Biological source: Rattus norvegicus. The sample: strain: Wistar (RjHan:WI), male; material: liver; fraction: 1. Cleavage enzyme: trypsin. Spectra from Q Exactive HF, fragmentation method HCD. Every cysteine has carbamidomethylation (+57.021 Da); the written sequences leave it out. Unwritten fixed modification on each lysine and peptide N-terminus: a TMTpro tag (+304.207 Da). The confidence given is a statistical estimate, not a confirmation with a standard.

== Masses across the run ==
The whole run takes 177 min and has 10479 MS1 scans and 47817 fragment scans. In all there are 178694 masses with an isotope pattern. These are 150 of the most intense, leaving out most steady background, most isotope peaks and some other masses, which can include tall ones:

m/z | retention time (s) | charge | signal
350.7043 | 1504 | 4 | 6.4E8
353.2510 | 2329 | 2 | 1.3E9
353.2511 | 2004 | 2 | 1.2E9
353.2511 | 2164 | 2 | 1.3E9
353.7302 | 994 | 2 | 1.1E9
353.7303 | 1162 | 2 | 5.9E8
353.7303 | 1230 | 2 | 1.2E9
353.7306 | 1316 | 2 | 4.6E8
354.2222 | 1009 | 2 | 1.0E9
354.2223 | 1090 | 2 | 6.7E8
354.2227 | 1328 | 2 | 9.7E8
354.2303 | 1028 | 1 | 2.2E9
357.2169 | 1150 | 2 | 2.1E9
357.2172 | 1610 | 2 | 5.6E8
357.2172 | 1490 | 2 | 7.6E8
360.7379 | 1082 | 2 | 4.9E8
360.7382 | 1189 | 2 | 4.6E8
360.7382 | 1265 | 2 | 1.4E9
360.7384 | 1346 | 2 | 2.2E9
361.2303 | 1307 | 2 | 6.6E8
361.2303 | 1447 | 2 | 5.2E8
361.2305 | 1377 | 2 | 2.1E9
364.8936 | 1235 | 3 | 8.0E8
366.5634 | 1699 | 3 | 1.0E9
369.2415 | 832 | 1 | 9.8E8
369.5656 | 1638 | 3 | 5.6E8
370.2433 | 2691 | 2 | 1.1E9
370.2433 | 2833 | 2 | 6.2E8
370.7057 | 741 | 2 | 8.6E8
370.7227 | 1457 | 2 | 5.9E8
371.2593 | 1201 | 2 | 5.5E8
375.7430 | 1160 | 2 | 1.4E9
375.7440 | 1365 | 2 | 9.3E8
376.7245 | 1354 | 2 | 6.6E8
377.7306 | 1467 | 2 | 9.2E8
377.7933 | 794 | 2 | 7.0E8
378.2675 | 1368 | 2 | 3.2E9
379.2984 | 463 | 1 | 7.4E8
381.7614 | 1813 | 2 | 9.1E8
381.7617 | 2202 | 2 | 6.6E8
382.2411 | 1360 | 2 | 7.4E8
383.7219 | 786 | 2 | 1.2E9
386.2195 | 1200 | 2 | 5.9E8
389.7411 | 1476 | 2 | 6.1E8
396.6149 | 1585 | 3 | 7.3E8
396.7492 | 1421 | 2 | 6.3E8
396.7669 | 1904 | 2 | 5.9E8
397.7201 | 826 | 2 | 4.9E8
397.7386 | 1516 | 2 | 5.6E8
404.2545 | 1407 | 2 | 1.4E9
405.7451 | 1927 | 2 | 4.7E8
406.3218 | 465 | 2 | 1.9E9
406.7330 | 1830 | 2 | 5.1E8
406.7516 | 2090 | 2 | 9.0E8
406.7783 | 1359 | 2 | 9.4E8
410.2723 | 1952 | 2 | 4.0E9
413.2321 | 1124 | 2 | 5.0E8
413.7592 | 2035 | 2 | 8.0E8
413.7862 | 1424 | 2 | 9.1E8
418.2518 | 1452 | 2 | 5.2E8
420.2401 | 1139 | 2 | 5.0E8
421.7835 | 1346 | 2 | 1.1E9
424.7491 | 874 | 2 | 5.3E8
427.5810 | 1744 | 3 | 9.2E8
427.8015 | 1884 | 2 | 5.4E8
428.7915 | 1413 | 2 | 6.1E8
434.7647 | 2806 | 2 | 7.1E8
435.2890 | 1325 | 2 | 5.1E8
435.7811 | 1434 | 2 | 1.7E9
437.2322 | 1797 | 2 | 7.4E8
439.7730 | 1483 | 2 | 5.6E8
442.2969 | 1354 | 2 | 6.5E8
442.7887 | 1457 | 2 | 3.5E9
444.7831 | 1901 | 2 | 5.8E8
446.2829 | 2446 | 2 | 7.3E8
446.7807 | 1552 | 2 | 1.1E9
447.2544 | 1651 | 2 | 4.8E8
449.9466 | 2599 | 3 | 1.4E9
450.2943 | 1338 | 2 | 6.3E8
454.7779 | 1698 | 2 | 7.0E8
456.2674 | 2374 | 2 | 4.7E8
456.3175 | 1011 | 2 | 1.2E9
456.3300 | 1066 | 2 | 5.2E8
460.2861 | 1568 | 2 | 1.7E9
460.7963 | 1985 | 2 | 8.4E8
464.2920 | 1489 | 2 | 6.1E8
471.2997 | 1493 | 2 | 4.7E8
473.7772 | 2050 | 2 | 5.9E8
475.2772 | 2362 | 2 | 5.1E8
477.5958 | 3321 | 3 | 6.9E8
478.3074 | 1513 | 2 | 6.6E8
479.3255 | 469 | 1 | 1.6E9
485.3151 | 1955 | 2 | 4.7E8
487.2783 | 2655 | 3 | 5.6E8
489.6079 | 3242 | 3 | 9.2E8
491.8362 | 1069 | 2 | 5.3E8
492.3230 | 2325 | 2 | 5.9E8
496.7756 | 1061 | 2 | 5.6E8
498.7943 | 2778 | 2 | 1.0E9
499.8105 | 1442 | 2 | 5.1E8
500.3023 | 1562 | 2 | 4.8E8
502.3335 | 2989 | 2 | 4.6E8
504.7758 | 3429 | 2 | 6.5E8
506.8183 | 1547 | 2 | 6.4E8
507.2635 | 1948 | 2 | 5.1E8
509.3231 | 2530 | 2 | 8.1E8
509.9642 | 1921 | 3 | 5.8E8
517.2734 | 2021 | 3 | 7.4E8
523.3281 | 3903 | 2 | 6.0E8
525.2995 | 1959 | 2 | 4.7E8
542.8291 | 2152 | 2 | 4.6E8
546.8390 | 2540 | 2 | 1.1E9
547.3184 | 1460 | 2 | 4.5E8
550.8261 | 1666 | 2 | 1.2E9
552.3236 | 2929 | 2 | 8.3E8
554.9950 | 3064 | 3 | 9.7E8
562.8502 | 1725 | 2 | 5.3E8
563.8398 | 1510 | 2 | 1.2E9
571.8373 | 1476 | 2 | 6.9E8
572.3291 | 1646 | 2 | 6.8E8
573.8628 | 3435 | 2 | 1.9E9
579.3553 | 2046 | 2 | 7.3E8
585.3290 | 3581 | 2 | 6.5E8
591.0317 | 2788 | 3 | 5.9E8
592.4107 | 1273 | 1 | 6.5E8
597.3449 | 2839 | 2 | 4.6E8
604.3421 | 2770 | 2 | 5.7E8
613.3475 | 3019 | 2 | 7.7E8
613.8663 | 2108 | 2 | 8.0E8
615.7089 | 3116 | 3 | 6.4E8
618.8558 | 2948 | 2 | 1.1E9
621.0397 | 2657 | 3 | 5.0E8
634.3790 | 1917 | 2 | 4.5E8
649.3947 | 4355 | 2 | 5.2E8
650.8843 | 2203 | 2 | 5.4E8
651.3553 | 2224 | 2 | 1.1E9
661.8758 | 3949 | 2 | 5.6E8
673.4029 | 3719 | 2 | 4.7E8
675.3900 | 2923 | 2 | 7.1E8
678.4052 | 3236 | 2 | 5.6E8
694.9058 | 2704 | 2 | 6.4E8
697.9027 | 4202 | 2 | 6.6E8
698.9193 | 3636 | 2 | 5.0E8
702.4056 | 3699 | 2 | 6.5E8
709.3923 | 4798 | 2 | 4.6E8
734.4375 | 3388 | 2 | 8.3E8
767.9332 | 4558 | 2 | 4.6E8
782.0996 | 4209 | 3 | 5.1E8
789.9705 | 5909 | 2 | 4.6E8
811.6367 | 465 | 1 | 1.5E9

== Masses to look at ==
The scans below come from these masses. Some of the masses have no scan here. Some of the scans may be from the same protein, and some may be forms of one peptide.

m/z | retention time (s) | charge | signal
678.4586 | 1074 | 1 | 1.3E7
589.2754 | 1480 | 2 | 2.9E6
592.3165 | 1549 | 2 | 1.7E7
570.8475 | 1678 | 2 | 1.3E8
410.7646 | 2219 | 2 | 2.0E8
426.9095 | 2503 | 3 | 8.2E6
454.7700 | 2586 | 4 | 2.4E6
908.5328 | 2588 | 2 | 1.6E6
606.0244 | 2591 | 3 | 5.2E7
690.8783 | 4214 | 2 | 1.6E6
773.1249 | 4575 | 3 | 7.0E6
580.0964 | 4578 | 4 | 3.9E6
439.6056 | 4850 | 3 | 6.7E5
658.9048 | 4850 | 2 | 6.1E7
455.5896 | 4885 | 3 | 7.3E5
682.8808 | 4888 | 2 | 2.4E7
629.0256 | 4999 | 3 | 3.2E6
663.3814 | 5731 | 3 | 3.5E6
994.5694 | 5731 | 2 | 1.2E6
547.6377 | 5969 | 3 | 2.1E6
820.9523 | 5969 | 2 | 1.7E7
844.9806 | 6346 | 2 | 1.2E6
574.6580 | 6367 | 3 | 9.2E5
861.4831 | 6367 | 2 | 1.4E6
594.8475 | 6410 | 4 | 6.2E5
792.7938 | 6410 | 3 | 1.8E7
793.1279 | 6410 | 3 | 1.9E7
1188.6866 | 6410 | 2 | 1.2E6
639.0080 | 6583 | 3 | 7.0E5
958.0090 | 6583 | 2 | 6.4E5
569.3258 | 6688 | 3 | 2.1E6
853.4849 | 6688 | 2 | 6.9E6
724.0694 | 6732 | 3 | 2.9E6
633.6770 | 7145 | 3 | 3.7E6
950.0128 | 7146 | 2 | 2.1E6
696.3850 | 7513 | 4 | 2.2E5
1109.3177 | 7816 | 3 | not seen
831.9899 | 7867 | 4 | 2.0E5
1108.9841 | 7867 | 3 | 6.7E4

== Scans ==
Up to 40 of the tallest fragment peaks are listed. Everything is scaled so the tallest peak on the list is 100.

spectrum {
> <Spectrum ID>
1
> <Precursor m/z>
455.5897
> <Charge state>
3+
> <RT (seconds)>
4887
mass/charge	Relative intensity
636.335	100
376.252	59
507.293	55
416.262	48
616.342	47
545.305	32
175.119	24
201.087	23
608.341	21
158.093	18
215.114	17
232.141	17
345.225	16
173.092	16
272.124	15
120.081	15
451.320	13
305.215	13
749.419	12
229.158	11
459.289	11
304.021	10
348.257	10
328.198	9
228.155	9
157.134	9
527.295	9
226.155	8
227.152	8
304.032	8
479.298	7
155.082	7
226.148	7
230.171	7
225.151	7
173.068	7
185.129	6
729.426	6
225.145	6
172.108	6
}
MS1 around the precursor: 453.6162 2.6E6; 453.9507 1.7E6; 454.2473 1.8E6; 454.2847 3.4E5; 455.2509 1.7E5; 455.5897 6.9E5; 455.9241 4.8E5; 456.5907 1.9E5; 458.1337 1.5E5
Likeliest peptide: AMEIAEALGR 0.99
Protein: UDP-glucuronosyltransferase 1A1 (Ugt1a1, Q64550) (or a close relative)
Fragment matches:
ion	m/z
y(1)	175.119
y(2)	232.141
y(3)	345.225
y(4)	416.262
y(5)	545.305
y(6)	616.342
y(7)	729.426
b(1)	376.252
b(2)	507.293
b(3)	636.335
b(4)	749.419
y(1)-NH3	158.093
y(2)-NH3	215.114
y(3)-NH3	328.198
y(5)-H2O	527.295
a(1)	348.257
a(2)	479.298
a(3)	608.341
internal IA-CO	157.134
internal AE-CO	173.092
internal IA	185.129
internal AE	201.087
internal AEA	272.124
whole tag	305.215

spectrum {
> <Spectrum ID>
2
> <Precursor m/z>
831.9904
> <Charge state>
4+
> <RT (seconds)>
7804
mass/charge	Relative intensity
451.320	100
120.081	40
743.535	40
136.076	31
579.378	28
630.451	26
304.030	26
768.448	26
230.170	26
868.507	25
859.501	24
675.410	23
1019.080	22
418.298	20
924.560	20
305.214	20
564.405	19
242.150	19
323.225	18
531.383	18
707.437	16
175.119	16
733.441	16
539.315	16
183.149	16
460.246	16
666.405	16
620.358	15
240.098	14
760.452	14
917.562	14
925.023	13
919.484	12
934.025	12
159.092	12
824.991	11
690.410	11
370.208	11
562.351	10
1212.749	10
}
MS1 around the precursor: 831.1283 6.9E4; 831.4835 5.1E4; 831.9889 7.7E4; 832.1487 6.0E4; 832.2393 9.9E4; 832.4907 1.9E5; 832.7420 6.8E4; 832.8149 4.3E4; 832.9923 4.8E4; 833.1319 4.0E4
Likeliest peptide: LLVIPIDGSHWLSMLGVIQQLQQK 0.99
Protein: UDP-glucuronosyltransferase 1A1 (Ugt1a1, Q64550)
Fragment matches:
ion	m/z
y(1)	451.320
y(2)	579.378
y(3)	707.437
b(1)	418.298
b(2)	531.383
b(3)	630.451
b(4)	743.535
b(9)	1212.749
b(10)++	675.410
b(11)++	768.448
b(12)++	824.991
b(13)++	868.507
b(14)++	934.025
b(16)++	1019.080
y(2)-NH3	562.351
y(3)-NH3	690.410
b(10)-H2O++	666.405
b(13)-H2O++	859.501
b(14)-H2O++	925.023
internal IQ	242.150
internal IQQ	370.208
imm. W	159.092
whole tag	305.214

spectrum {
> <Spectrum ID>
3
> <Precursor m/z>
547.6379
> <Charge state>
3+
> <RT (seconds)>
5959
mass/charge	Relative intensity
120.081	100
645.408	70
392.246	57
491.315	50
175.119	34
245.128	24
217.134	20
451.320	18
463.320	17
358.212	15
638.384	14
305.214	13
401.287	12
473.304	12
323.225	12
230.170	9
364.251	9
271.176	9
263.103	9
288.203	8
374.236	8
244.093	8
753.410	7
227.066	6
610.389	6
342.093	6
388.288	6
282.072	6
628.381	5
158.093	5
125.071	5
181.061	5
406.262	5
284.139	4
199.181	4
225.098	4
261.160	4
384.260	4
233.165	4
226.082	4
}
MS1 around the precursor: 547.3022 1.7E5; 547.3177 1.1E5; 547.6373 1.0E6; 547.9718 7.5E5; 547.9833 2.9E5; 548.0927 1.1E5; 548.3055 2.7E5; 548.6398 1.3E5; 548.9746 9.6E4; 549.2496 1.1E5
Likeliest peptide: SVFDQDPFLLR 0.99
Protein: UDP-glucuronosyltransferase 1A1 (Ugt1a1, Q64550)
Fragment matches:
ion	m/z
y(1)	175.119
y(2)	288.203
y(3)	401.287
y(5)	645.408
b(1)	392.246
b(2)	491.315
b(3)	638.384
b(4)	753.410
y(1)-NH3	158.093
y(2)-NH3	271.176
y(3)-NH3	384.260
y(5)-NH3	628.381
b(2)-H2O	473.304
a(1)	364.251
a(2)	463.320
a(3)	610.389
internal PF-CO	217.134
internal FL-CO	233.165
internal DQ	244.093
internal PF	245.128
internal FL	261.160
internal FD	263.103
internal PFL	358.212
imm. F	120.081
whole tag	305.214

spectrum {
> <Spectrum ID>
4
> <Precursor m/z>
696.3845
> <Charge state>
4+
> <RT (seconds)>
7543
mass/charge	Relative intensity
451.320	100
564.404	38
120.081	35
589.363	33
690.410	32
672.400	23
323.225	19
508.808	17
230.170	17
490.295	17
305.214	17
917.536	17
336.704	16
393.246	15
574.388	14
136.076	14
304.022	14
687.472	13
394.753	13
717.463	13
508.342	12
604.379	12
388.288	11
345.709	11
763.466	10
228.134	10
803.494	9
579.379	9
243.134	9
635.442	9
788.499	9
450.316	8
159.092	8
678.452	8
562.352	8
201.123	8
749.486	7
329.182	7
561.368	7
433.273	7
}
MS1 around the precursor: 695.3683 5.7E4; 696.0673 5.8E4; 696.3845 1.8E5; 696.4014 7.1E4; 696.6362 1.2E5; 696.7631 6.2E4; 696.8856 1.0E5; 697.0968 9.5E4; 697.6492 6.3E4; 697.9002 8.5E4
Likeliest peptide: GAGVTLNVLEMTADDLENALK 0.99
Protein: UDP-glucuronosyltransferase 1A1 (Ugt1a1, Q64550) (or a close relative)
Fragment matches:
ion	m/z
y(1)	451.320
y(2)	564.404
y(3)	635.442
y(4)	749.486
b(2)	433.273
b(3)	490.295
b(4)	589.363
b(5)	690.410
b(6)	803.494
b(7)	917.536
b(5)-H2O	672.400
a(4)	561.368
internal VT	201.123
internal LN	228.134
internal LE	243.134
internal TLN	329.182
whole tag	305.214

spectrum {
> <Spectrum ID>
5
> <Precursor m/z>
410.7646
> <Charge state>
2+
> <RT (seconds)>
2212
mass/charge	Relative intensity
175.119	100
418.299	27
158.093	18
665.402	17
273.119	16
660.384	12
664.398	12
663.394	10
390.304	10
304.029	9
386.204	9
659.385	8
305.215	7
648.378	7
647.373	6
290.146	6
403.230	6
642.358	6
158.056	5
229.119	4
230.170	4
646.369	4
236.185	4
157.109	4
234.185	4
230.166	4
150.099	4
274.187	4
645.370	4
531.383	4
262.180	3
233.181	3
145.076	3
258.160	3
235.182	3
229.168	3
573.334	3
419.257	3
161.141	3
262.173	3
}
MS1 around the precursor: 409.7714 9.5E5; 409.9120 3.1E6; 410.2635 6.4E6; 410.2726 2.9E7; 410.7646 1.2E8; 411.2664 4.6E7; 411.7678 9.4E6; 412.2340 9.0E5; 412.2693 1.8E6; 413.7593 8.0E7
Likeliest peptide: not identified

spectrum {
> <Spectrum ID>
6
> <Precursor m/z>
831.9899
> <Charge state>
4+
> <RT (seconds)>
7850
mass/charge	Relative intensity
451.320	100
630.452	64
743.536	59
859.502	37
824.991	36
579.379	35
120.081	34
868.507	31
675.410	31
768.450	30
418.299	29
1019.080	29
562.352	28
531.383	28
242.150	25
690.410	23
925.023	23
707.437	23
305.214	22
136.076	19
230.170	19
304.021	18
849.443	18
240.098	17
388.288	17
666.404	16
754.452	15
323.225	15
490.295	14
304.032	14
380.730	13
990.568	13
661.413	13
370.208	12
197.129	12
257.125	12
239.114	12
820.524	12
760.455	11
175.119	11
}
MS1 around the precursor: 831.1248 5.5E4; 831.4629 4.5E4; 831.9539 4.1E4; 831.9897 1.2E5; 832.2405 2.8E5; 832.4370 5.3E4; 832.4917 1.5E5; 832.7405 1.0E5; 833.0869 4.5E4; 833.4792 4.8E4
Same precursor as scan 2. Recurring here: that scan's b(10)++, b(11)++, b(12)++, b(13)++, b(16)++, y(1), y(2) and y(3).
Likeliest peptide: LLVIPIDGSHWLSMLGVIQQLQQK 0.99
Protein: UDP-glucuronosyltransferase 1A1 (Ugt1a1, Q64550)
Fragment matches:
ion	m/z
y(1)	451.320
y(2)	579.379
y(3)	707.437
y(4)	820.524
b(1)	418.299
b(2)	531.383
b(3)	630.452
b(4)	743.536
b(10)++	675.410
b(11)++	768.450
b(12)++	824.991
b(13)++	868.507
b(15)++	990.568
b(16)++	1019.080
y(2)-NH3	562.352
y(3)-NH3	690.410
b(10)-H2O++	666.404
b(13)-H2O++	859.502
b(14)-H2O++	925.023
internal IQ	242.150
internal QQ	257.125
internal IQQ	370.208
whole tag	305.214

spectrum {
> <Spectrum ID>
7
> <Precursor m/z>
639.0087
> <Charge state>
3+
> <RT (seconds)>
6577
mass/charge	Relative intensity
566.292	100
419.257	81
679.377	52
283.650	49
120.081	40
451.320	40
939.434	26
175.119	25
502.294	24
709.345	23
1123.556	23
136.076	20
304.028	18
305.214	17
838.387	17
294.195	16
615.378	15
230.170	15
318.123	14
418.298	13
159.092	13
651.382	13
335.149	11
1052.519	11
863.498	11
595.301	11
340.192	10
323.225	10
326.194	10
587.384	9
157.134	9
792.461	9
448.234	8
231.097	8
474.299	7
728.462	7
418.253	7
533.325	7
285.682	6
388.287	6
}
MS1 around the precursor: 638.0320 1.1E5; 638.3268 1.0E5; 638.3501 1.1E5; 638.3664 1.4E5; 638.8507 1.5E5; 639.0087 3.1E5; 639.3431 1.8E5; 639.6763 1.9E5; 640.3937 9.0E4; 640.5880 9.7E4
Likeliest peptide: NM(ox)IIALTENFLCR 0.99
Protein: UDP-glucuronosyltransferase 1A1 (Ugt1a1, Q64550)
Fragment matches:
ion	m/z
y(1)	175.119
y(2)	335.149
y(3)	448.234
y(4)	595.301
y(5)	709.345
y(6)	838.387
y(7)	939.434
y(8)	1052.519
y(9)	1123.556
b(1)	419.257
b(2)	566.292
b(3)	679.377
b(4)	792.461
b(5)	863.498
y(2)-NH3	318.123
b(2)-CH4SO	502.294
b(3)-CH4SO	615.378
b(4)-CH4SO	728.462
a(3)	651.382
internal TE	231.097
imm. F	120.081
whole tag	305.214

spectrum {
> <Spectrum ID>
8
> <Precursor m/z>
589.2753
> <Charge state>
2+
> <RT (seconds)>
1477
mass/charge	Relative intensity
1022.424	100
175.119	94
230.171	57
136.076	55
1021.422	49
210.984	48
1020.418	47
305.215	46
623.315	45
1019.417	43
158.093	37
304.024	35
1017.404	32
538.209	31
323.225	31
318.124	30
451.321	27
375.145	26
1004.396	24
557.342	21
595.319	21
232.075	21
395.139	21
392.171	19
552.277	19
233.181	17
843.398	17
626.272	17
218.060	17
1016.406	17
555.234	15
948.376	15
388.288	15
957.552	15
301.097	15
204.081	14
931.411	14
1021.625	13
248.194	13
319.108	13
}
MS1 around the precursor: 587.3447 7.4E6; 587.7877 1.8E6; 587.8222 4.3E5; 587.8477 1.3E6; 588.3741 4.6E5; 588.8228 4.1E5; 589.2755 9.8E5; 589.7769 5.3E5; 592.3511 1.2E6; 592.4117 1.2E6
Likeliest peptide: SCAYGCR 0.99
Protein: UDP-glucuronosyltransferase 1A1 (Ugt1a1, Q64550) (or a close relative)
Fragment matches:
ion	m/z
y(1)	175.119
y(3)	392.171
y(4)	555.234
y(5)	626.272
b(2)	552.277
b(3)	623.315
b(5)	843.398
y(1)-NH3	158.093
y(2)-NH3	318.124
y(3)-NH3	375.145
y(4)-NH3	538.209
a(3)	595.319
internal CAY	395.139
imm. Y	136.076
whole tag	305.215

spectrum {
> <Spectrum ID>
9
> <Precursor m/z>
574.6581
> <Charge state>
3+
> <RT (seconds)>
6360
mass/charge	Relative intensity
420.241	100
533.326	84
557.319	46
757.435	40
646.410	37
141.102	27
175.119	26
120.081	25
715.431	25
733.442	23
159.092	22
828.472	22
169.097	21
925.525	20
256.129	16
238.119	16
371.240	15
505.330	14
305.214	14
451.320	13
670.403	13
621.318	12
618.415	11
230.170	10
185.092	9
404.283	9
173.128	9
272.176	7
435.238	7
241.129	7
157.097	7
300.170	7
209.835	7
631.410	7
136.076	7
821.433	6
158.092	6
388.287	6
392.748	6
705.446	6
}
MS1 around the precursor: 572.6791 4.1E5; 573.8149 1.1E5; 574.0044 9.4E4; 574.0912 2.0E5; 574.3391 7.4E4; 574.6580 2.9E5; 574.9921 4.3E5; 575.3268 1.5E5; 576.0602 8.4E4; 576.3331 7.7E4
Likeliest peptide: DLLSPASIWLM(ox)R 0.99
Protein: UDP-glucuronosyltransferase 1A1 (Ugt1a1, Q64550)
Fragment matches:
ion	m/z
y(1)	175.119
y(3)	435.238
y(4)	621.318
y(6)	821.433
b(1)	420.241
b(2)	533.326
b(3)	646.410
b(4)	733.442
y(1)-NH3	158.092
y(3)-CH4SO	371.240
y(4)-CH4SO	557.319
y(5)-CH4SO	670.403
y(6)-CH4SO	757.435
y(7)-CH4SO	828.472
y(8)-CH4SO	925.525
b(4)-H2O	715.431
a(2)	505.330
a(3)	618.415
a(4)	705.446
internal PA-CO	141.102
internal SP-CO	157.097
internal PA	169.097
internal SP	185.092
internal SPA-H2O	238.119
internal SPA	256.129
internal IW-CO	272.176
internal IW	300.170
imm. W	159.092
whole tag	305.214

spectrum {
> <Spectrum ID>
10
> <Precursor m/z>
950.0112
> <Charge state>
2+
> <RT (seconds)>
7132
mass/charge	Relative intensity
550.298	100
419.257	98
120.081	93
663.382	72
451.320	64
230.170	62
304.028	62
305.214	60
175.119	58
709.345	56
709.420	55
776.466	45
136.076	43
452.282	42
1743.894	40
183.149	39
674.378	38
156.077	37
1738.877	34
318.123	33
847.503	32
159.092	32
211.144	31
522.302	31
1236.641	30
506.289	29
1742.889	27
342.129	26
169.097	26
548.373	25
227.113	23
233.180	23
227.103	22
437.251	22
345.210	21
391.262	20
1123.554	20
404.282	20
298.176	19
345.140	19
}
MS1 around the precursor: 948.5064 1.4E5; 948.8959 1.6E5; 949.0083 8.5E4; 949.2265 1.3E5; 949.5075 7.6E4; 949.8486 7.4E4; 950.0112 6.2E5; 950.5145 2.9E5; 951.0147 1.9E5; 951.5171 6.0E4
Compared with scan 7, this peptide measures about 16.00 Da lighter. Recurring here: that scan's b(1), y(1), y(5) and y(9). Shifted by that mass: scan 7's b(2) to 550.298, b(3) to 663.382, b(4) to 776.466, b(5) to 847.503.
Likeliest peptide: NMIIALTENFLCR 0.99
Protein: UDP-glucuronosyltransferase 1A1 (Ugt1a1, Q64550)
Fragment matches:
ion	m/z
y(1)	175.119
y(5)	709.345
y(9)	1123.554
y(10)	1236.641
b(1)	419.257
b(2)	550.298
b(3)	663.382
b(4)	776.466
b(5)	847.503
y(2)-NH3	318.123
a(1)	391.262
a(2)	522.302
internal TEN	345.140
imm. F	120.081
whole tag	305.214

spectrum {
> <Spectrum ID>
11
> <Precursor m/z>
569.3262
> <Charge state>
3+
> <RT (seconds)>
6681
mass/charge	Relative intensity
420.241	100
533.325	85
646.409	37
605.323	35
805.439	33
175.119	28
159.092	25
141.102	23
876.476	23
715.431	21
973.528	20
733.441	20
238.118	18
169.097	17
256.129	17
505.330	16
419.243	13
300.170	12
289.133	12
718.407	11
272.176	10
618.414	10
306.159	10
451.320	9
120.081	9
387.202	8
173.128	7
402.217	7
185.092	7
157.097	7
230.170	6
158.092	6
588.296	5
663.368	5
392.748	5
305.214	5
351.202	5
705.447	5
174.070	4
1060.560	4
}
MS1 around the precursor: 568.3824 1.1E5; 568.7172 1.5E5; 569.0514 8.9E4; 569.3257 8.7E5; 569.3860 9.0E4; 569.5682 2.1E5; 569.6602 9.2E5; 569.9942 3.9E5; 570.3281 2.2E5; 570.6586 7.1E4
Against scan 9, this peptide measures about 16.00 Da lighter. Recurring here: scan 9's b(1), b(2), b(3), b(4) and y(1). Moved by the same mass: scan 9's y(3) to 419.243, y(4) to 605.323, y(6) to 805.439.
Likeliest peptide: DLLSPASIWLMR 0.99
Protein: UDP-glucuronosyltransferase 1A1 (Ugt1a1, Q64550)
Fragment matches:
ion	m/z
y(1)	175.119
y(2)	306.159
y(3)	419.243
y(4)	605.323
y(5)	718.407
y(6)	805.439
y(7)	876.476
y(8)	973.528
y(9)	1060.560
b(1)	420.241
b(2)	533.325
b(3)	646.409
b(4)	733.441
y(1)-NH3	158.092
y(2)-NH3	289.133
y(3)-NH3	402.217
y(4)-NH3	588.296
b(4)-H2O	715.431
a(2)	505.330
a(3)	618.414
a(4)	705.447
internal PA-CO	141.102
internal SP-CO	157.097
internal PA	169.097
internal SP	185.092
internal SPA-H2O	238.118
internal SPA	256.129
internal IW-CO	272.176
internal IW	300.170
internal SIW	387.202
imm. W	159.092
whole tag	305.214

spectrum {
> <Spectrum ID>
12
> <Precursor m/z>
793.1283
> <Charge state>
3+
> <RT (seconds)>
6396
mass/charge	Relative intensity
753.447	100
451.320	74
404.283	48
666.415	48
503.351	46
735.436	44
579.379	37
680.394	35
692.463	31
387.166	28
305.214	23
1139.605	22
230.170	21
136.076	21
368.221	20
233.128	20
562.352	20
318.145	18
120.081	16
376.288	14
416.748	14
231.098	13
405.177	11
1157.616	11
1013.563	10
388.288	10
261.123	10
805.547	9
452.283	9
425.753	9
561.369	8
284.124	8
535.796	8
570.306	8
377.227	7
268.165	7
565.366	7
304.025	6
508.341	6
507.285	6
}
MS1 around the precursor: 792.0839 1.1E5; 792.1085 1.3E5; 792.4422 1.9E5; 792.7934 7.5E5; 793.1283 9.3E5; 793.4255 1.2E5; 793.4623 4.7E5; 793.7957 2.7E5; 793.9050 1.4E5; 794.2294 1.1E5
Likeliest peptide: VVYSPYGSLATEILQK as its M+1 isotope 0.99
Protein: UDP-glucuronosyltransferase 1A1 (Ugt1a1, Q64550)
Fragment matches:
ion	m/z
y(1)	451.320
y(2)	579.379
y(3)	692.463
y(4)	805.547
b(1)	404.283
b(2)	503.351
b(3)	666.415
b(4)	753.447
b(6)	1013.563
b(8)	1157.616
y(2)-H2O	561.369
y(2)-NH3	562.352
b(4)-H2O	735.436
b(8)-H2O	1139.605
a(1)	376.288
internal TE	231.098
internal PY-CO	233.128
internal PY	261.123
internal PYG	318.145
internal SPYG	405.177
imm. Y	136.076
whole tag	305.214

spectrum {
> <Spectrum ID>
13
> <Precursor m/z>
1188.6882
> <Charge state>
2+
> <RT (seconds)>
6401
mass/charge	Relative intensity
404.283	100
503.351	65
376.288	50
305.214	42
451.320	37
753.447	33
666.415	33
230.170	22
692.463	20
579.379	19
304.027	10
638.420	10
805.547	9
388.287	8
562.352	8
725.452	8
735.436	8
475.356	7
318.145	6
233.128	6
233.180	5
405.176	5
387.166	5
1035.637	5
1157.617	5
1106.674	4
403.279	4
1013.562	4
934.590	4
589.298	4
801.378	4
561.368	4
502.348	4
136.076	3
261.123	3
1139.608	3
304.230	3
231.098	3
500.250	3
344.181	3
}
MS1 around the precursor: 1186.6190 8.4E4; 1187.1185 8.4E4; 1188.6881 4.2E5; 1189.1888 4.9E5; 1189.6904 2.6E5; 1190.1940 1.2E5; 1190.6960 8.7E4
Likeliest peptide: VVYSPYGSLATEILQK 0.99
Protein: UDP-glucuronosyltransferase 1A1 (Ugt1a1, Q64550)
Fragment matches:
ion	m/z
y(1)	451.320
y(2)	579.379
y(3)	692.463
y(4)	805.547
y(5)	934.590
y(6)	1035.637
y(7)	1106.674
b(1)	404.283
b(2)	503.351
b(3)	666.415
b(4)	753.447
b(6)	1013.562
b(8)	1157.617
y(2)-H2O	561.368
y(2)-NH3	562.352
b(4)-H2O	735.436
b(8)-H2O	1139.608
a(1)	376.288
a(2)	475.356
a(3)	638.420
a(4)	725.452
internal TE	231.098
internal PY-CO	233.128
internal PY	261.123
internal PYG	318.145
internal TEI	344.181
internal SPYG	405.176
internal PYGSLA	589.298
imm. Y	136.076
whole tag	305.214

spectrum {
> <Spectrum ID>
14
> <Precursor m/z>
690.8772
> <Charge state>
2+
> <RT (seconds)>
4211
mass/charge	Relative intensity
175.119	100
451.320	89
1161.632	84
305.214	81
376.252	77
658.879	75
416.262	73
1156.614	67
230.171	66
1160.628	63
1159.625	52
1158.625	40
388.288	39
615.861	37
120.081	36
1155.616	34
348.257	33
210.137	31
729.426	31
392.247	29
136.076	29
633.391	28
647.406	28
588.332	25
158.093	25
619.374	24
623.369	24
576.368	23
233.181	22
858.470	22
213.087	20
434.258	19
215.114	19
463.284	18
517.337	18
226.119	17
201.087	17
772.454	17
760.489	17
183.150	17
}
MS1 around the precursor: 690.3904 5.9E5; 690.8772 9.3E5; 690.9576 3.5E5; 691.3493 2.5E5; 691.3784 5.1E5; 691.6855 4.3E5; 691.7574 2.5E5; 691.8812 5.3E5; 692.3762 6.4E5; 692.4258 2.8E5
Against scan 1, this peptide measures about 15.99 Da heavier. Shared peaks include that scan's b(1), y(1), y(4) and y(7).
Likeliest peptide: AM(ox)EIAEALGR 0.99
Protein: UDP-glucuronosyltransferase 1A1 (Ugt1a1, Q64550) (or a close relative)
Fragment matches:
ion	m/z
y(1)	175.119
y(4)	416.262
y(7)	729.426
y(8)	858.470
b(1)	376.252
y(1)-NH3	158.093
y(2)-NH3	215.114
b(3)-CH4SO	588.332
b(5)-CH4SO	772.454
a(1)	348.257
precursor-CH4SO++	658.879
whole tag	305.214

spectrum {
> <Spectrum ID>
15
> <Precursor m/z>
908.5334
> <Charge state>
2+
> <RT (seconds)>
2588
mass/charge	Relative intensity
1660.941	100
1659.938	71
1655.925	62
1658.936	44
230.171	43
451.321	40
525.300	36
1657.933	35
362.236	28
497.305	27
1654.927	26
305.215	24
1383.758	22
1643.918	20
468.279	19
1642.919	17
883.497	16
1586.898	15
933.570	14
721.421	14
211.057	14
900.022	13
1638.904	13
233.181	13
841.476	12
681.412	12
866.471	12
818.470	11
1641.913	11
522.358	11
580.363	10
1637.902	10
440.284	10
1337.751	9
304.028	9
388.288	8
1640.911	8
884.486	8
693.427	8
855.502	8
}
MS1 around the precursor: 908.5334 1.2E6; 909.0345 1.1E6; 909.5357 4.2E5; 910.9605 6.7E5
Likeliest peptide: YTGTRPSNLAK 0.90
Protein: UDP-glucuronosyltransferase 1A1 (Ugt1a1, Q64550) (or a close relative)
Fragment matches:
ion	m/z
y(1)	451.321
y(2)	522.358
y(6)	933.570
b(1)	468.279
b(5)	883.497
b(5)-NH3	866.471
a(1)	440.284
a(5)	855.502
precursor-NH3++	900.022
whole tag	305.215
Probably co-isolated: GYPVYNHTEK (2+), giving b(2) 525.300, y(2) 580.363, y(3) 681.412, b(4) 721.421, y(4) 818.470, b(5) 884.486

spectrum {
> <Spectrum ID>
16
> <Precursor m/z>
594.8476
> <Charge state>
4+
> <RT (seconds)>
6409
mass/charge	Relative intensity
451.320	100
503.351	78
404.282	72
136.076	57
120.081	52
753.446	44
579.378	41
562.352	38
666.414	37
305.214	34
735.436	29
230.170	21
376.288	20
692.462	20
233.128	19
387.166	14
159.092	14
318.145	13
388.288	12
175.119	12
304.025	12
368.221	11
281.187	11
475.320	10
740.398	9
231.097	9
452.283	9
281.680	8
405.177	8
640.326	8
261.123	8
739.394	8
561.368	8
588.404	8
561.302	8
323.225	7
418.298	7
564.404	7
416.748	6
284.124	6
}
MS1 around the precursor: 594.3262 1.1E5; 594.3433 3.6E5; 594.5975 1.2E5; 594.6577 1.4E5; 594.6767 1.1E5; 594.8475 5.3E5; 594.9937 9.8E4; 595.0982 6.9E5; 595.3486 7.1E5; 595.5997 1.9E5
Same neutral mass as scan 13, at another charge and at about the same time. The peaks in common include scan 13's b(1), b(2), b(3), b(4), y(1), y(2) and y(3).
Likeliest peptide: VVYSPYGSLATEILQK 0.90
Protein: UDP-glucuronosyltransferase 1A1 (Ugt1a1, Q64550)
Fragment matches:
ion	m/z
y(1)	451.320
y(2)	579.378
y(3)	692.462
b(1)	404.282
b(2)	503.351
b(3)	666.414
b(4)	753.446
y(2)-H2O	561.368
y(2)-NH3	562.352
y(2)-NH3++	281.680
b(4)-H2O	735.436
a(1)	376.288
internal TE	231.097
internal PY-CO	233.128
internal PY	261.123
internal PYG	318.145
internal SPYG	405.177
imm. Y	136.076
whole tag	305.214

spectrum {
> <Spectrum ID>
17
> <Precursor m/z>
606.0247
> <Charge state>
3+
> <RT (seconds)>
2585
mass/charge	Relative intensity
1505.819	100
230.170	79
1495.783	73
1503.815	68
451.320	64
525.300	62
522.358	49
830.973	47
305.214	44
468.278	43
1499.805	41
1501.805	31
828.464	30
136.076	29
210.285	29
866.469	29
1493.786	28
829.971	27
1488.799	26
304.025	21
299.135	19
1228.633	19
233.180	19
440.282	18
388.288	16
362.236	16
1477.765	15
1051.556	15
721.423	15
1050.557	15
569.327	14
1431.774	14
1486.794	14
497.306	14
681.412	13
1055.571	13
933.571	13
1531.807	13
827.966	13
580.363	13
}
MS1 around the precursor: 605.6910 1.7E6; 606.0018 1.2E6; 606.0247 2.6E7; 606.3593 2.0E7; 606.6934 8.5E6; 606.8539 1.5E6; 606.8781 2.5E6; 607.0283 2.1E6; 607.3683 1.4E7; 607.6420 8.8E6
Same neutral mass as scan 15, at another charge and at about the same time. Recurring here: scan 15's b(1), y(1), y(2) and y(6).
Likeliest peptide: YTGTRPSNLAK 0.99
Protein: UDP-glucuronosyltransferase 1A1 (Ugt1a1, Q64550) (or a close relative)
Fragment matches:
ion	m/z
y(1)	451.320
y(2)	522.358
y(6)	933.571
b(1)	468.278
b(2)	569.327
b(5)-NH3	866.469
b(7)-NH3	1050.557
a(1)	440.282
internal PSN	299.135
imm. Y	136.076
whole tag	305.214
b(7)-NH3 isotope	1051.556

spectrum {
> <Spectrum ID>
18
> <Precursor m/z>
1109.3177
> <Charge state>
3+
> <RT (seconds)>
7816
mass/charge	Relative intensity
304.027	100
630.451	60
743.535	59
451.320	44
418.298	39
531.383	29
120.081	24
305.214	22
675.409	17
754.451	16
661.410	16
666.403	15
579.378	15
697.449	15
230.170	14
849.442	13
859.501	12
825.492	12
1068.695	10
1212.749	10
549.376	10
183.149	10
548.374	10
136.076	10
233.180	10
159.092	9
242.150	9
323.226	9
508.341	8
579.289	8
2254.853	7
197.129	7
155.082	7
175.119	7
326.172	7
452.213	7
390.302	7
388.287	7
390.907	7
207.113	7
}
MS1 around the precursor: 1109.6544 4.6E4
Likeliest peptide: LLVIPIDGSHWLSMLGVIQQLQQK as its M+1 isotope 0.90
Protein: UDP-glucuronosyltransferase 1A1 (Ugt1a1, Q64550)
Fragment matches:
ion	m/z
y(1)	451.320
y(2)	579.378
b(1)	418.298
b(2)	531.383
b(3)	630.451
b(4)	743.535
b(7)	1068.695
b(9)	1212.749
b(10)++	675.409
b(10)-H2O++	666.403
b(13)-H2O++	859.501
a(1)	390.302
internal IQ	242.150
internal PID	326.172
imm. W	159.092
whole tag	305.214

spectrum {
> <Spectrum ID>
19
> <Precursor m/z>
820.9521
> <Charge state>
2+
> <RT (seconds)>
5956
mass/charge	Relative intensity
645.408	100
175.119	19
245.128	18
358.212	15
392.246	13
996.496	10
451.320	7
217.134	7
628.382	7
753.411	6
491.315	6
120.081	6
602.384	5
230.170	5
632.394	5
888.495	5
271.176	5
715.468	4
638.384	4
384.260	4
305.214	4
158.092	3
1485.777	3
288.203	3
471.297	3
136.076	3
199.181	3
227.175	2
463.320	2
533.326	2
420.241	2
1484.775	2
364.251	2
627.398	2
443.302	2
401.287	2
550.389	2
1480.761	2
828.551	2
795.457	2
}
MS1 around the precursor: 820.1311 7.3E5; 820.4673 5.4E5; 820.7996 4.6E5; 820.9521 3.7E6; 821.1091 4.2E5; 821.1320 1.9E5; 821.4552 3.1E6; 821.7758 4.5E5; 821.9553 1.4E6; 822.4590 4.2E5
Same neutral mass as scan 3, in a different charge state and at about the same time. Shared peaks include that scan's b(1), b(2), b(3), b(4), y(1), y(2), y(3) and y(5).
Likeliest peptide: SVFDQDPFLLR 0.99
Protein: UDP-glucuronosyltransferase 1A1 (Ugt1a1, Q64550)
Fragment matches:
ion	m/z
y(1)	175.119
y(2)	288.203
y(3)	401.287
y(5)	645.408
y(7)	888.495
b(1)	392.246
b(2)	491.315
b(3)	638.384
b(4)	753.411
b(6)	996.496
y(1)-NH3	158.092
y(2)-NH3	271.176
y(3)-NH3	384.260
y(5)-NH3	628.382
a(1)	364.251
a(2)	463.320
internal LL-CO	199.181
internal PF-CO	217.134
internal LL	227.175
internal PF	245.128
internal PFL	358.212
internal PFLL	471.297
imm. F	120.081
whole tag	305.214

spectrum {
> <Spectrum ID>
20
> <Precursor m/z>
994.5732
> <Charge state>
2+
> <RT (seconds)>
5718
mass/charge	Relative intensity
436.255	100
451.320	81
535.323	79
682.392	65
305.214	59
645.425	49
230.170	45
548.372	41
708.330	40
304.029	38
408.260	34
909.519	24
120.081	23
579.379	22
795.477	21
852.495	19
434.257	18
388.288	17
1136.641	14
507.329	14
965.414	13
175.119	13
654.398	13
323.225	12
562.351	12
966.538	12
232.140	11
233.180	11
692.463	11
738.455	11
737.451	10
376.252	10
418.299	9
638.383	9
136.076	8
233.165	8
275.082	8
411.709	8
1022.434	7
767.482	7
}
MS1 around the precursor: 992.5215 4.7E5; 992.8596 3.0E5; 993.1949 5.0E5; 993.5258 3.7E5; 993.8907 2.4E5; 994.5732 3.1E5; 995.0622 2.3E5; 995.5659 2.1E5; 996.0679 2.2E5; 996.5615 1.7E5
Likeliest peptide: MVFIGGINCLQK 0.99
Protein: UDP-glucuronosyltransferase 1A1 (Ugt1a1, Q64550)
Fragment matches:
ion	m/z
y(1)	451.320
y(2)	579.379
y(3)	692.463
y(5)	966.538
b(1)	436.255
b(2)	535.323
b(3)	682.392
b(4)	795.477
b(5)	852.495
b(6)	909.519
b(8)	1136.641
y(2)-NH3	562.351
a(1)	408.260
a(2)	507.329
a(3)	654.398
a(4)	767.482
internal NC	275.082
imm. F	120.081
whole tag	305.214

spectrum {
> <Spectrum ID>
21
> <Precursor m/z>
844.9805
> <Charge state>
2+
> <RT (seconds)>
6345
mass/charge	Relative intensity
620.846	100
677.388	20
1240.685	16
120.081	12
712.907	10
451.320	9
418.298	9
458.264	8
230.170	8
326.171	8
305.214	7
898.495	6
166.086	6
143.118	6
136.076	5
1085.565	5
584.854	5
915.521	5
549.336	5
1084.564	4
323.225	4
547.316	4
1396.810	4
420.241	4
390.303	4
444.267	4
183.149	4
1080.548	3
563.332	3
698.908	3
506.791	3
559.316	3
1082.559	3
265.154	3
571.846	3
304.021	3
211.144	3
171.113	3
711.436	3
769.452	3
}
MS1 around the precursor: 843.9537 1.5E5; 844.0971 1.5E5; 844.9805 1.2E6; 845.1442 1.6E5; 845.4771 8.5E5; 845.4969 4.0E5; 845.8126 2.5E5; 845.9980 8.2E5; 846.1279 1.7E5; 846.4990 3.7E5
Likeliest peptide: DRPIEPLDLAVF 0.99
Protein: UDP-glucuronosyltransferase 1A1 (Ugt1a1, Q64550) (or a close relative)
Fragment matches:
ion	m/z
y(1)	166.086
y(2)	265.154
y(6)	677.388
b(1)	420.241
b(5)	915.521
b(6)++	506.791
b(7)++	563.332
b(8)	1240.685
b(8)++	620.846
b(10)++	712.907
b(2)-NH3	559.316
b(4)-NH3	769.452
b(5)-NH3	898.495
internal AV-CO	143.118
internal AV	171.113
internal PI-CO	183.149
internal PI	211.144
internal PLD	326.171
imm. F	120.081
whole tag	305.214

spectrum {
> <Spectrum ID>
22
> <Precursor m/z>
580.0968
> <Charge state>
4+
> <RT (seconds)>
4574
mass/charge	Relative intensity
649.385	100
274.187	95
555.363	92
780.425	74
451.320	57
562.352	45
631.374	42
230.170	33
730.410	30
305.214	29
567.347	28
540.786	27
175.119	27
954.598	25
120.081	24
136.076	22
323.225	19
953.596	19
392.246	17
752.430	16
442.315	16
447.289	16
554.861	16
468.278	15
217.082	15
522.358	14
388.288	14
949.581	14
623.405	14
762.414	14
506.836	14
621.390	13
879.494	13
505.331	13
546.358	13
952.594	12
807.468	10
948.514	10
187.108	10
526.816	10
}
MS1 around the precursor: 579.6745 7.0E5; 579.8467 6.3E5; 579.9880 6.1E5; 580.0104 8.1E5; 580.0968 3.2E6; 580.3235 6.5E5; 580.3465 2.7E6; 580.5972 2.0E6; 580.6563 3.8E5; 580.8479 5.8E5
Likeliest peptide: SLGSMVSEIPEKK 0.99
Protein: UDP-glucuronosyltransferase 1A1 (Ugt1a1, Q64550) (or a close relative)
Fragment matches:
ion	m/z
y(1)	451.320
y(2)++	442.315
y(3)++	506.836
y(4)++	555.363
b(1)	392.246
b(2)	505.331
b(3)	562.352
b(4)	649.385
b(5)	780.425
b(6)	879.494
y(4)-H2O++	546.358
b(4)-H2O	631.374
b(5)-H2O	762.414
b(7)-H2O	948.514
a(4)	621.390
a(5)	752.430
internal VS	187.108
internal SE	217.082
whole tag	305.214

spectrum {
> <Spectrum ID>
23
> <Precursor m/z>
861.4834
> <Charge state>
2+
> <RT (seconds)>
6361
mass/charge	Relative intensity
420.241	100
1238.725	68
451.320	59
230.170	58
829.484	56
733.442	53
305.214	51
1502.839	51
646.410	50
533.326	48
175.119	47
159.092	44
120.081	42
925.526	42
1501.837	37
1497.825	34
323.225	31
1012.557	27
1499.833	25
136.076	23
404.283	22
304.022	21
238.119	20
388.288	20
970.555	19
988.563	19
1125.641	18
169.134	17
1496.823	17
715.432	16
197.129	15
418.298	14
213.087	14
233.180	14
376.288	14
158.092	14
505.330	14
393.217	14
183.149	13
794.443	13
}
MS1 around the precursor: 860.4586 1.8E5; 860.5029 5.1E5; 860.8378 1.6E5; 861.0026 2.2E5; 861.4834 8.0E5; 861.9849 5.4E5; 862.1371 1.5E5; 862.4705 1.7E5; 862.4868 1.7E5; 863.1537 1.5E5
Same neutral mass as scan 9, in a different charge state and at about the same time. Shared peaks include that scan's b(1), b(2), b(3), b(4) and y(1).
Likeliest peptide: DLLSPASIWLM(ox)R 0.99
Protein: UDP-glucuronosyltransferase 1A1 (Ugt1a1, Q64550)
Fragment matches:
ion	m/z
y(1)	175.119
b(1)	420.241
b(2)	533.326
b(3)	646.410
b(4)	733.442
b(7)	988.563
y(1)-NH3	158.092
y(8)-CH4SO	925.526
y(9)-CH4SO	1012.557
y(10)-CH4SO	1125.641
y(11)-CH4SO	1238.725
b(4)-H2O	715.432
b(7)-H2O	970.555
a(2)	505.330
precursor-CH4SO++	829.484
imm. W	159.092
whole tag	305.214

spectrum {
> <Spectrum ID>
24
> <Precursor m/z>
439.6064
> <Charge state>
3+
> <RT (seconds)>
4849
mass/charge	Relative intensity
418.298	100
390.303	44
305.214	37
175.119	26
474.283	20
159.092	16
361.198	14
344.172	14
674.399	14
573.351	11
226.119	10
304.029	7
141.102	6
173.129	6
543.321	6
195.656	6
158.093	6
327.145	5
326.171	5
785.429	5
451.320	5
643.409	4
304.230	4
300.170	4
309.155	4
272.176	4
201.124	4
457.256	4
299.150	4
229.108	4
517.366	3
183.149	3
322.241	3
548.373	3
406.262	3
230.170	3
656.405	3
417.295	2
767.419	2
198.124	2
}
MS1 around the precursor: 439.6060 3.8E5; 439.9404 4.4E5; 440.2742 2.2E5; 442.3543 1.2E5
Likeliest peptide: IPQTVLWR 0.99
Protein: UDP-glucuronosyltransferase 1A1 (Ugt1a1, Q64550)
Fragment matches:
ion	m/z
y(1)	175.119
y(2)	361.198
y(3)	474.283
y(4)	573.351
y(5)	674.399
b(1)	418.298
b(3)	643.409
y(1)-NH3	158.093
y(2)-NH3	344.172
y(3)-NH3	457.256
y(6)-NH3	785.429
a(1)	390.303
internal TV-CO	173.129
internal PQ-CO	198.124
internal TV	201.124
internal PQ	226.119
internal LW-CO	272.176
internal LW	300.170
imm. W	159.092
whole tag	305.214

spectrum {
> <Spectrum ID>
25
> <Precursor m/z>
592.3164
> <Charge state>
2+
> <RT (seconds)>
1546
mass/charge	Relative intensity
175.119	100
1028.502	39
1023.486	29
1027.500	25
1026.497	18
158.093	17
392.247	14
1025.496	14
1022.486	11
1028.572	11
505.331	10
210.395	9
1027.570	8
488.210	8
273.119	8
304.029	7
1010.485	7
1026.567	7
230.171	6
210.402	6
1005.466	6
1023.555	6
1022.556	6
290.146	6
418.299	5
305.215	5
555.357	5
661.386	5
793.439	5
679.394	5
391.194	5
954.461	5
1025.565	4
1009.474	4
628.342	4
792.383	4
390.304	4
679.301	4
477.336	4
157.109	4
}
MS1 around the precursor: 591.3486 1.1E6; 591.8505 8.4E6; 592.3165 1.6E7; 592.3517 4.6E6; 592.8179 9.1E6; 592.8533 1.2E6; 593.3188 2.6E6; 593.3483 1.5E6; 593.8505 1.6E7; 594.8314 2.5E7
Likeliest peptide: SLSSNTDR 0.99
Protein: UDP-glucuronosyltransferase 1A1 (Ugt1a1, Q64550)
Fragment matches:
ion	m/z
y(1)	175.119
y(2)	290.146
y(3)	391.194
y(6)	679.301
y(7)	792.383
b(1)	392.247
b(2)	505.331
b(4)	679.394
b(5)	793.439
y(1)-H2O	157.109
y(1)-NH3	158.093
y(2)-NH3	273.119
y(4)-NH3	488.210
b(4)-H2O	661.386
a(2)	477.336
whole tag	305.215

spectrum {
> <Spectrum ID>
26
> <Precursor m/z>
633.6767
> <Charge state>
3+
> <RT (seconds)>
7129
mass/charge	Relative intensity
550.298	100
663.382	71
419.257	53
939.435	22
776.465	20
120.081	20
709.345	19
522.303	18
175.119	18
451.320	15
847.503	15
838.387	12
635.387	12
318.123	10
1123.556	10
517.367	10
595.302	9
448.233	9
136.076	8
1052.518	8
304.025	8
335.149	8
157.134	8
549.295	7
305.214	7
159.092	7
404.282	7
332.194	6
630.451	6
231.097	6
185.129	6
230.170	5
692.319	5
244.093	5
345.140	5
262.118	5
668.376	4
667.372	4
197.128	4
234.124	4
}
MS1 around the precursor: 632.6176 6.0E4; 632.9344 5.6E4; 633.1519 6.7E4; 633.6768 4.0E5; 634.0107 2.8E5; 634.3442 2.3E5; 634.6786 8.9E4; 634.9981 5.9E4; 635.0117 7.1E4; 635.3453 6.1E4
The same neutral mass as scan 10, at another charge and at about the same time. The peaks in common include scan 10's b(1), b(2), b(3), b(4), b(5), y(1), y(5) and y(9).
Likeliest peptide: NMIIALTENFLCR 0.99
Protein: UDP-glucuronosyltransferase 1A1 (Ugt1a1, Q64550)
Fragment matches:
ion	m/z
y(1)	175.119
y(2)	335.149
y(3)	448.233
y(4)	595.302
y(5)	709.345
y(6)	838.387
y(7)	939.435
y(8)	1052.518
y(9)	1123.556
b(1)	419.257
b(2)	550.298
b(3)	663.382
b(4)	776.465
b(5)	847.503
y(2)-NH3	318.123
y(5)-NH3	692.319
a(2)	522.303
a(3)	635.387
internal IA-CO	157.134
internal IA	185.129
internal TE	231.097
internal NF-CO	234.124
internal EN	244.093
internal NF	262.118
internal TEN	345.140
imm. F	120.081
whole tag	305.214

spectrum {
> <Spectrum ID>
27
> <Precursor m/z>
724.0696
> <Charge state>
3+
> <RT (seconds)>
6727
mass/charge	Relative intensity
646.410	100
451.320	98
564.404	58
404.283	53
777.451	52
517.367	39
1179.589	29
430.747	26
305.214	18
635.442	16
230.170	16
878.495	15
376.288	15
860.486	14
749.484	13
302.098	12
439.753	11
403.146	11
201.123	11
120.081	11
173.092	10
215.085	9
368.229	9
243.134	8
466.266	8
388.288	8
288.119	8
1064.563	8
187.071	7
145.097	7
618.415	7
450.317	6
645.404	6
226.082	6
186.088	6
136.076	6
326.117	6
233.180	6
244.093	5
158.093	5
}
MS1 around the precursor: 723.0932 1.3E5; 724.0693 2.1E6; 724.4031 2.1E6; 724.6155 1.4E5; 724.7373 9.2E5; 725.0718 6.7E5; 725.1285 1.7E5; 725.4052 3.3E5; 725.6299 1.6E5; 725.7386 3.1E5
Relative to scan 4, the neutral mass is about 612.32 Da lighter. The peaks in common include that scan's y(1), y(2), y(3) and y(4).
Likeliest peptide: VLEMTADDLENALK 0.99
Protein: UDP-glucuronosyltransferase 1A1 (Ugt1a1, Q64550) (or a close relative)
Fragment matches:
ion	m/z
y(1)	451.320
y(2)	564.404
y(3)	635.442
y(4)	749.484
b(1)	404.283
b(2)	517.367
b(3)	646.410
b(4)	777.451
b(5)	878.495
b(7)	1064.563
b(8)	1179.589
b(5)-H2O	860.486
a(1)	376.288
a(3)	618.415
internal TA-CO	145.097
internal NA-CO	158.093
internal TA	173.092
internal NA	186.088
internal AD	187.071
internal EN-H2O	226.082
internal LE	243.134
internal EN	244.093
internal TAD	288.119
internal ADD	302.098
internal TADD	403.146
whole tag	305.214

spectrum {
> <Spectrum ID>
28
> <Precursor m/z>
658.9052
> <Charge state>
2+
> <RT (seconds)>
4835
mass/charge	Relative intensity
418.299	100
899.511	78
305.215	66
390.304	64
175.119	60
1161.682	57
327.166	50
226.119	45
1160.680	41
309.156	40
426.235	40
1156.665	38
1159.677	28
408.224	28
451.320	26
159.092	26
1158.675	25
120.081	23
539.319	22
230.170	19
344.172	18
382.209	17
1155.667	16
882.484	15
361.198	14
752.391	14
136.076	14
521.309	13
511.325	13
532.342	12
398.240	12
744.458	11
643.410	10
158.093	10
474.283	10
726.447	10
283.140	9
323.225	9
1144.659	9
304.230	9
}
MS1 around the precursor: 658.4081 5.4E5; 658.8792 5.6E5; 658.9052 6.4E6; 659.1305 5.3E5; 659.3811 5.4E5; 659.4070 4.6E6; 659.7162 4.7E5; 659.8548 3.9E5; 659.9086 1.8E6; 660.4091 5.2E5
Same neutral mass as scan 24, at another charge and at about the same time. Recurring here: that scan's b(1), b(3), y(1), y(2) and y(3).
Likeliest peptide: IPQTVLWR 0.99
Protein: UDP-glucuronosyltransferase 1A1 (Ugt1a1, Q64550)
Fragment matches:
ion	m/z
y(1)	175.119
y(2)	361.198
y(3)	474.283
y(7)	899.511
b(1)	418.299
b(3)	643.410
b(4)	744.458
y(1)-NH3	158.093
y(2)-NH3	344.172
y(7)-NH3	882.484
b(4)-H2O	726.447
a(1)	390.304
internal PQT-H2O	309.156
internal PQT	327.166
internal PQTV	426.235
internal PQTVL	539.319
imm. W	159.092
whole tag	305.215

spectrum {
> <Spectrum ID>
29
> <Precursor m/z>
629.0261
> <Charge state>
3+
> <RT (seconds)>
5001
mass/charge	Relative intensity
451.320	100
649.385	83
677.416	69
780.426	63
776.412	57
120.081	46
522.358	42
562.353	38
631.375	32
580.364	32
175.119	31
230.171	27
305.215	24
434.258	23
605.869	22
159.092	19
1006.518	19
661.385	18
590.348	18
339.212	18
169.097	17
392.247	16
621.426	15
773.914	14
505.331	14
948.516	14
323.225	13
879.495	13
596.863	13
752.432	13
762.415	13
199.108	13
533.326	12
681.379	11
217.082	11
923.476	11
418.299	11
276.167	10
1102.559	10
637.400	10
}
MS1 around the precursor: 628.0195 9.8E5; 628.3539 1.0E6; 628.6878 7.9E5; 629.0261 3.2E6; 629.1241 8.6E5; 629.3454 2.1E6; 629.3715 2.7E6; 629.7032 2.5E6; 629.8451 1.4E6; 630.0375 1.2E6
Against scan 22, this peptide measures about 432.30 Da lighter. Recurring here: scan 22's b(1), b(2), b(3), b(4), b(5), b(6) and y(1). Moved by the same mass, divided by the ion's charge: that scan's y(4)++ to 339.212 (y(3)++ here).
Likeliest peptide: SLGSMVSEIPEK 0.99
Protein: UDP-glucuronosyltransferase 1A1 (Ugt1a1, Q64550) (or a close relative)
Fragment matches:
ion	m/z
y(1)	451.320
y(2)	580.364
y(3)	677.416
y(3)++	339.212
b(1)	392.247
b(2)	505.331
b(3)	562.353
b(4)	649.385
b(5)	780.426
b(6)	879.495
b(4)-H2O	631.375
b(5)-H2O	762.415
b(7)-H2O	948.516
a(5)	752.432
internal SE	217.082
whole tag	305.215

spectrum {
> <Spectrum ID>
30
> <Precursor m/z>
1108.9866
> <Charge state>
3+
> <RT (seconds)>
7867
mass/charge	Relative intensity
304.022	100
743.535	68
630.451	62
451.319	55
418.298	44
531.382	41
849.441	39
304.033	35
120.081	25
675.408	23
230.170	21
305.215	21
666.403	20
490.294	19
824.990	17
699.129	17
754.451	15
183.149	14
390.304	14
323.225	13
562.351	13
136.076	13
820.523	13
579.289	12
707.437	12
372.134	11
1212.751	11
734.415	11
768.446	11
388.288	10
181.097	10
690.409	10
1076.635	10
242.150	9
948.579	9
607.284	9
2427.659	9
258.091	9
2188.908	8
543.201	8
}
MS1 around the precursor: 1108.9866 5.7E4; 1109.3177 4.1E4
Same neutral mass as scan 2, at another charge. The peaks in common include scan 2's b(3), b(4), b(9), b(10)++, b(11)++, b(12)++, y(1) and y(3).
Likeliest peptide: LLVIPIDGSHWLSMLGVIQQLQQK 0.99
Protein: UDP-glucuronosyltransferase 1A1 (Ugt1a1, Q64550)
Fragment matches:
ion	m/z
y(1)	451.319
y(3)	707.437
y(4)	820.523
y(5)	948.579
y(6)	1076.635
b(1)	418.298
b(2)	531.382
b(3)	630.451
b(4)	743.535
b(9)	1212.751
b(10)++	675.408
b(11)++	768.446
b(12)++	824.990
y(2)-NH3	562.351
y(3)-NH3	690.409
b(10)-H2O++	666.403
a(1)	390.304
internal IQ	242.150
internal PIDGSH	607.284
whole tag	305.215

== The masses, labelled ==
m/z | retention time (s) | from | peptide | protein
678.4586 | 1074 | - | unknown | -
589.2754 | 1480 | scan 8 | SCAYGCR | Ugt1a1 (or a close relative)
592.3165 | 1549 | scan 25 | SLSSNTDR | Ugt1a1
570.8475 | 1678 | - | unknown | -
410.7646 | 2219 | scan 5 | unknown | -
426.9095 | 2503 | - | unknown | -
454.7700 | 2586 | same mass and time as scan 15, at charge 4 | YTGTRPSNLAK | Ugt1a1 (or a close relative)
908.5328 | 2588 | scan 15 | YTGTRPSNLAK | Ugt1a1 (or a close relative)
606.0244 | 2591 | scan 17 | YTGTRPSNLAK | Ugt1a1 (or a close relative)
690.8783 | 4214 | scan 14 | AM(ox)EIAEALGR | Ugt1a1 (or a close relative)
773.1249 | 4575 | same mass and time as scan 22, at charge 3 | SLGSMVSEIPEKK | Ugt1a1 (or a close relative)
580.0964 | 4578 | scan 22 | SLGSMVSEIPEKK | Ugt1a1 (or a close relative)
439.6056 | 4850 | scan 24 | IPQTVLWR | Ugt1a1
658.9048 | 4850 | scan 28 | IPQTVLWR | Ugt1a1
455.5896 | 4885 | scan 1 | AMEIAEALGR | Ugt1a1 (or a close relative)
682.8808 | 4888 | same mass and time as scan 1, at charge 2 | AMEIAEALGR | Ugt1a1 (or a close relative)
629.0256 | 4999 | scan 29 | SLGSMVSEIPEK | Ugt1a1 (or a close relative)
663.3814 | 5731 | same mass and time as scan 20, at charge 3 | MVFIGGINCLQK | Ugt1a1
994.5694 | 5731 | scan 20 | MVFIGGINCLQK | Ugt1a1
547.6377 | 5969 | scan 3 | SVFDQDPFLLR | Ugt1a1
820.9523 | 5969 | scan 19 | SVFDQDPFLLR | Ugt1a1
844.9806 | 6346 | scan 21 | DRPIEPLDLAVF | Ugt1a1 (or a close relative)
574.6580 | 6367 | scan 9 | DLLSPASIWLM(ox)R | Ugt1a1
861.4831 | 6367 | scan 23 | DLLSPASIWLM(ox)R | Ugt1a1
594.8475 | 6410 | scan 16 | VVYSPYGSLATEILQK | Ugt1a1
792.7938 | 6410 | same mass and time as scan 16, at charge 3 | VVYSPYGSLATEILQK | Ugt1a1
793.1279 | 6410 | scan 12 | VVYSPYGSLATEILQK as its M+1 isotope | Ugt1a1
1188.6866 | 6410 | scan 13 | VVYSPYGSLATEILQK | Ugt1a1
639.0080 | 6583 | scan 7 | NM(ox)IIALTENFLCR | Ugt1a1
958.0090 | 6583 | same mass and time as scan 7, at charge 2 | NM(ox)IIALTENFLCR | Ugt1a1
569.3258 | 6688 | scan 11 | DLLSPASIWLMR | Ugt1a1
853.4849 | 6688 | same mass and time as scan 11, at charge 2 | DLLSPASIWLMR | Ugt1a1
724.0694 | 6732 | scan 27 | VLEMTADDLENALK | Ugt1a1 (or a close relative)
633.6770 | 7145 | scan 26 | NMIIALTENFLCR | Ugt1a1
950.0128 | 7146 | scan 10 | NMIIALTENFLCR | Ugt1a1
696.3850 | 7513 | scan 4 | GAGVTLNVLEMTADDLENALK | Ugt1a1 (or a close relative)
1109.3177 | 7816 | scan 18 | LLVIPIDGSHWLSMLGVIQQLQQK as its M+1 isotope | Ugt1a1
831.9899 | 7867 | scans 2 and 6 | LLVIPIDGSHWLSMLGVIQQLQQK | Ugt1a1
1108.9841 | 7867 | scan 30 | LLVIPIDGSHWLSMLGVIQQLQQK | Ugt1a1

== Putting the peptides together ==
- Scans 1, 2, 3, 4, 6, 7, 8, 9, 10, 11, 12, 13, 14, 15, 16, 17, 18, 19, 20, 21, 22, 23, 24, 25, 26, 27, 28, 29 and 30: 16 peptides of UDP-glucuronosyltransferase 1A1 (Ugt1a1, Q64550). These scans cover residues 32-55, 100-110, 198-205, 214-242, 248-259, 274-285, 308-349, 410-430, 451-462 and 511-517 of its 535 residues. 8 of the peptides could also come from a close relative.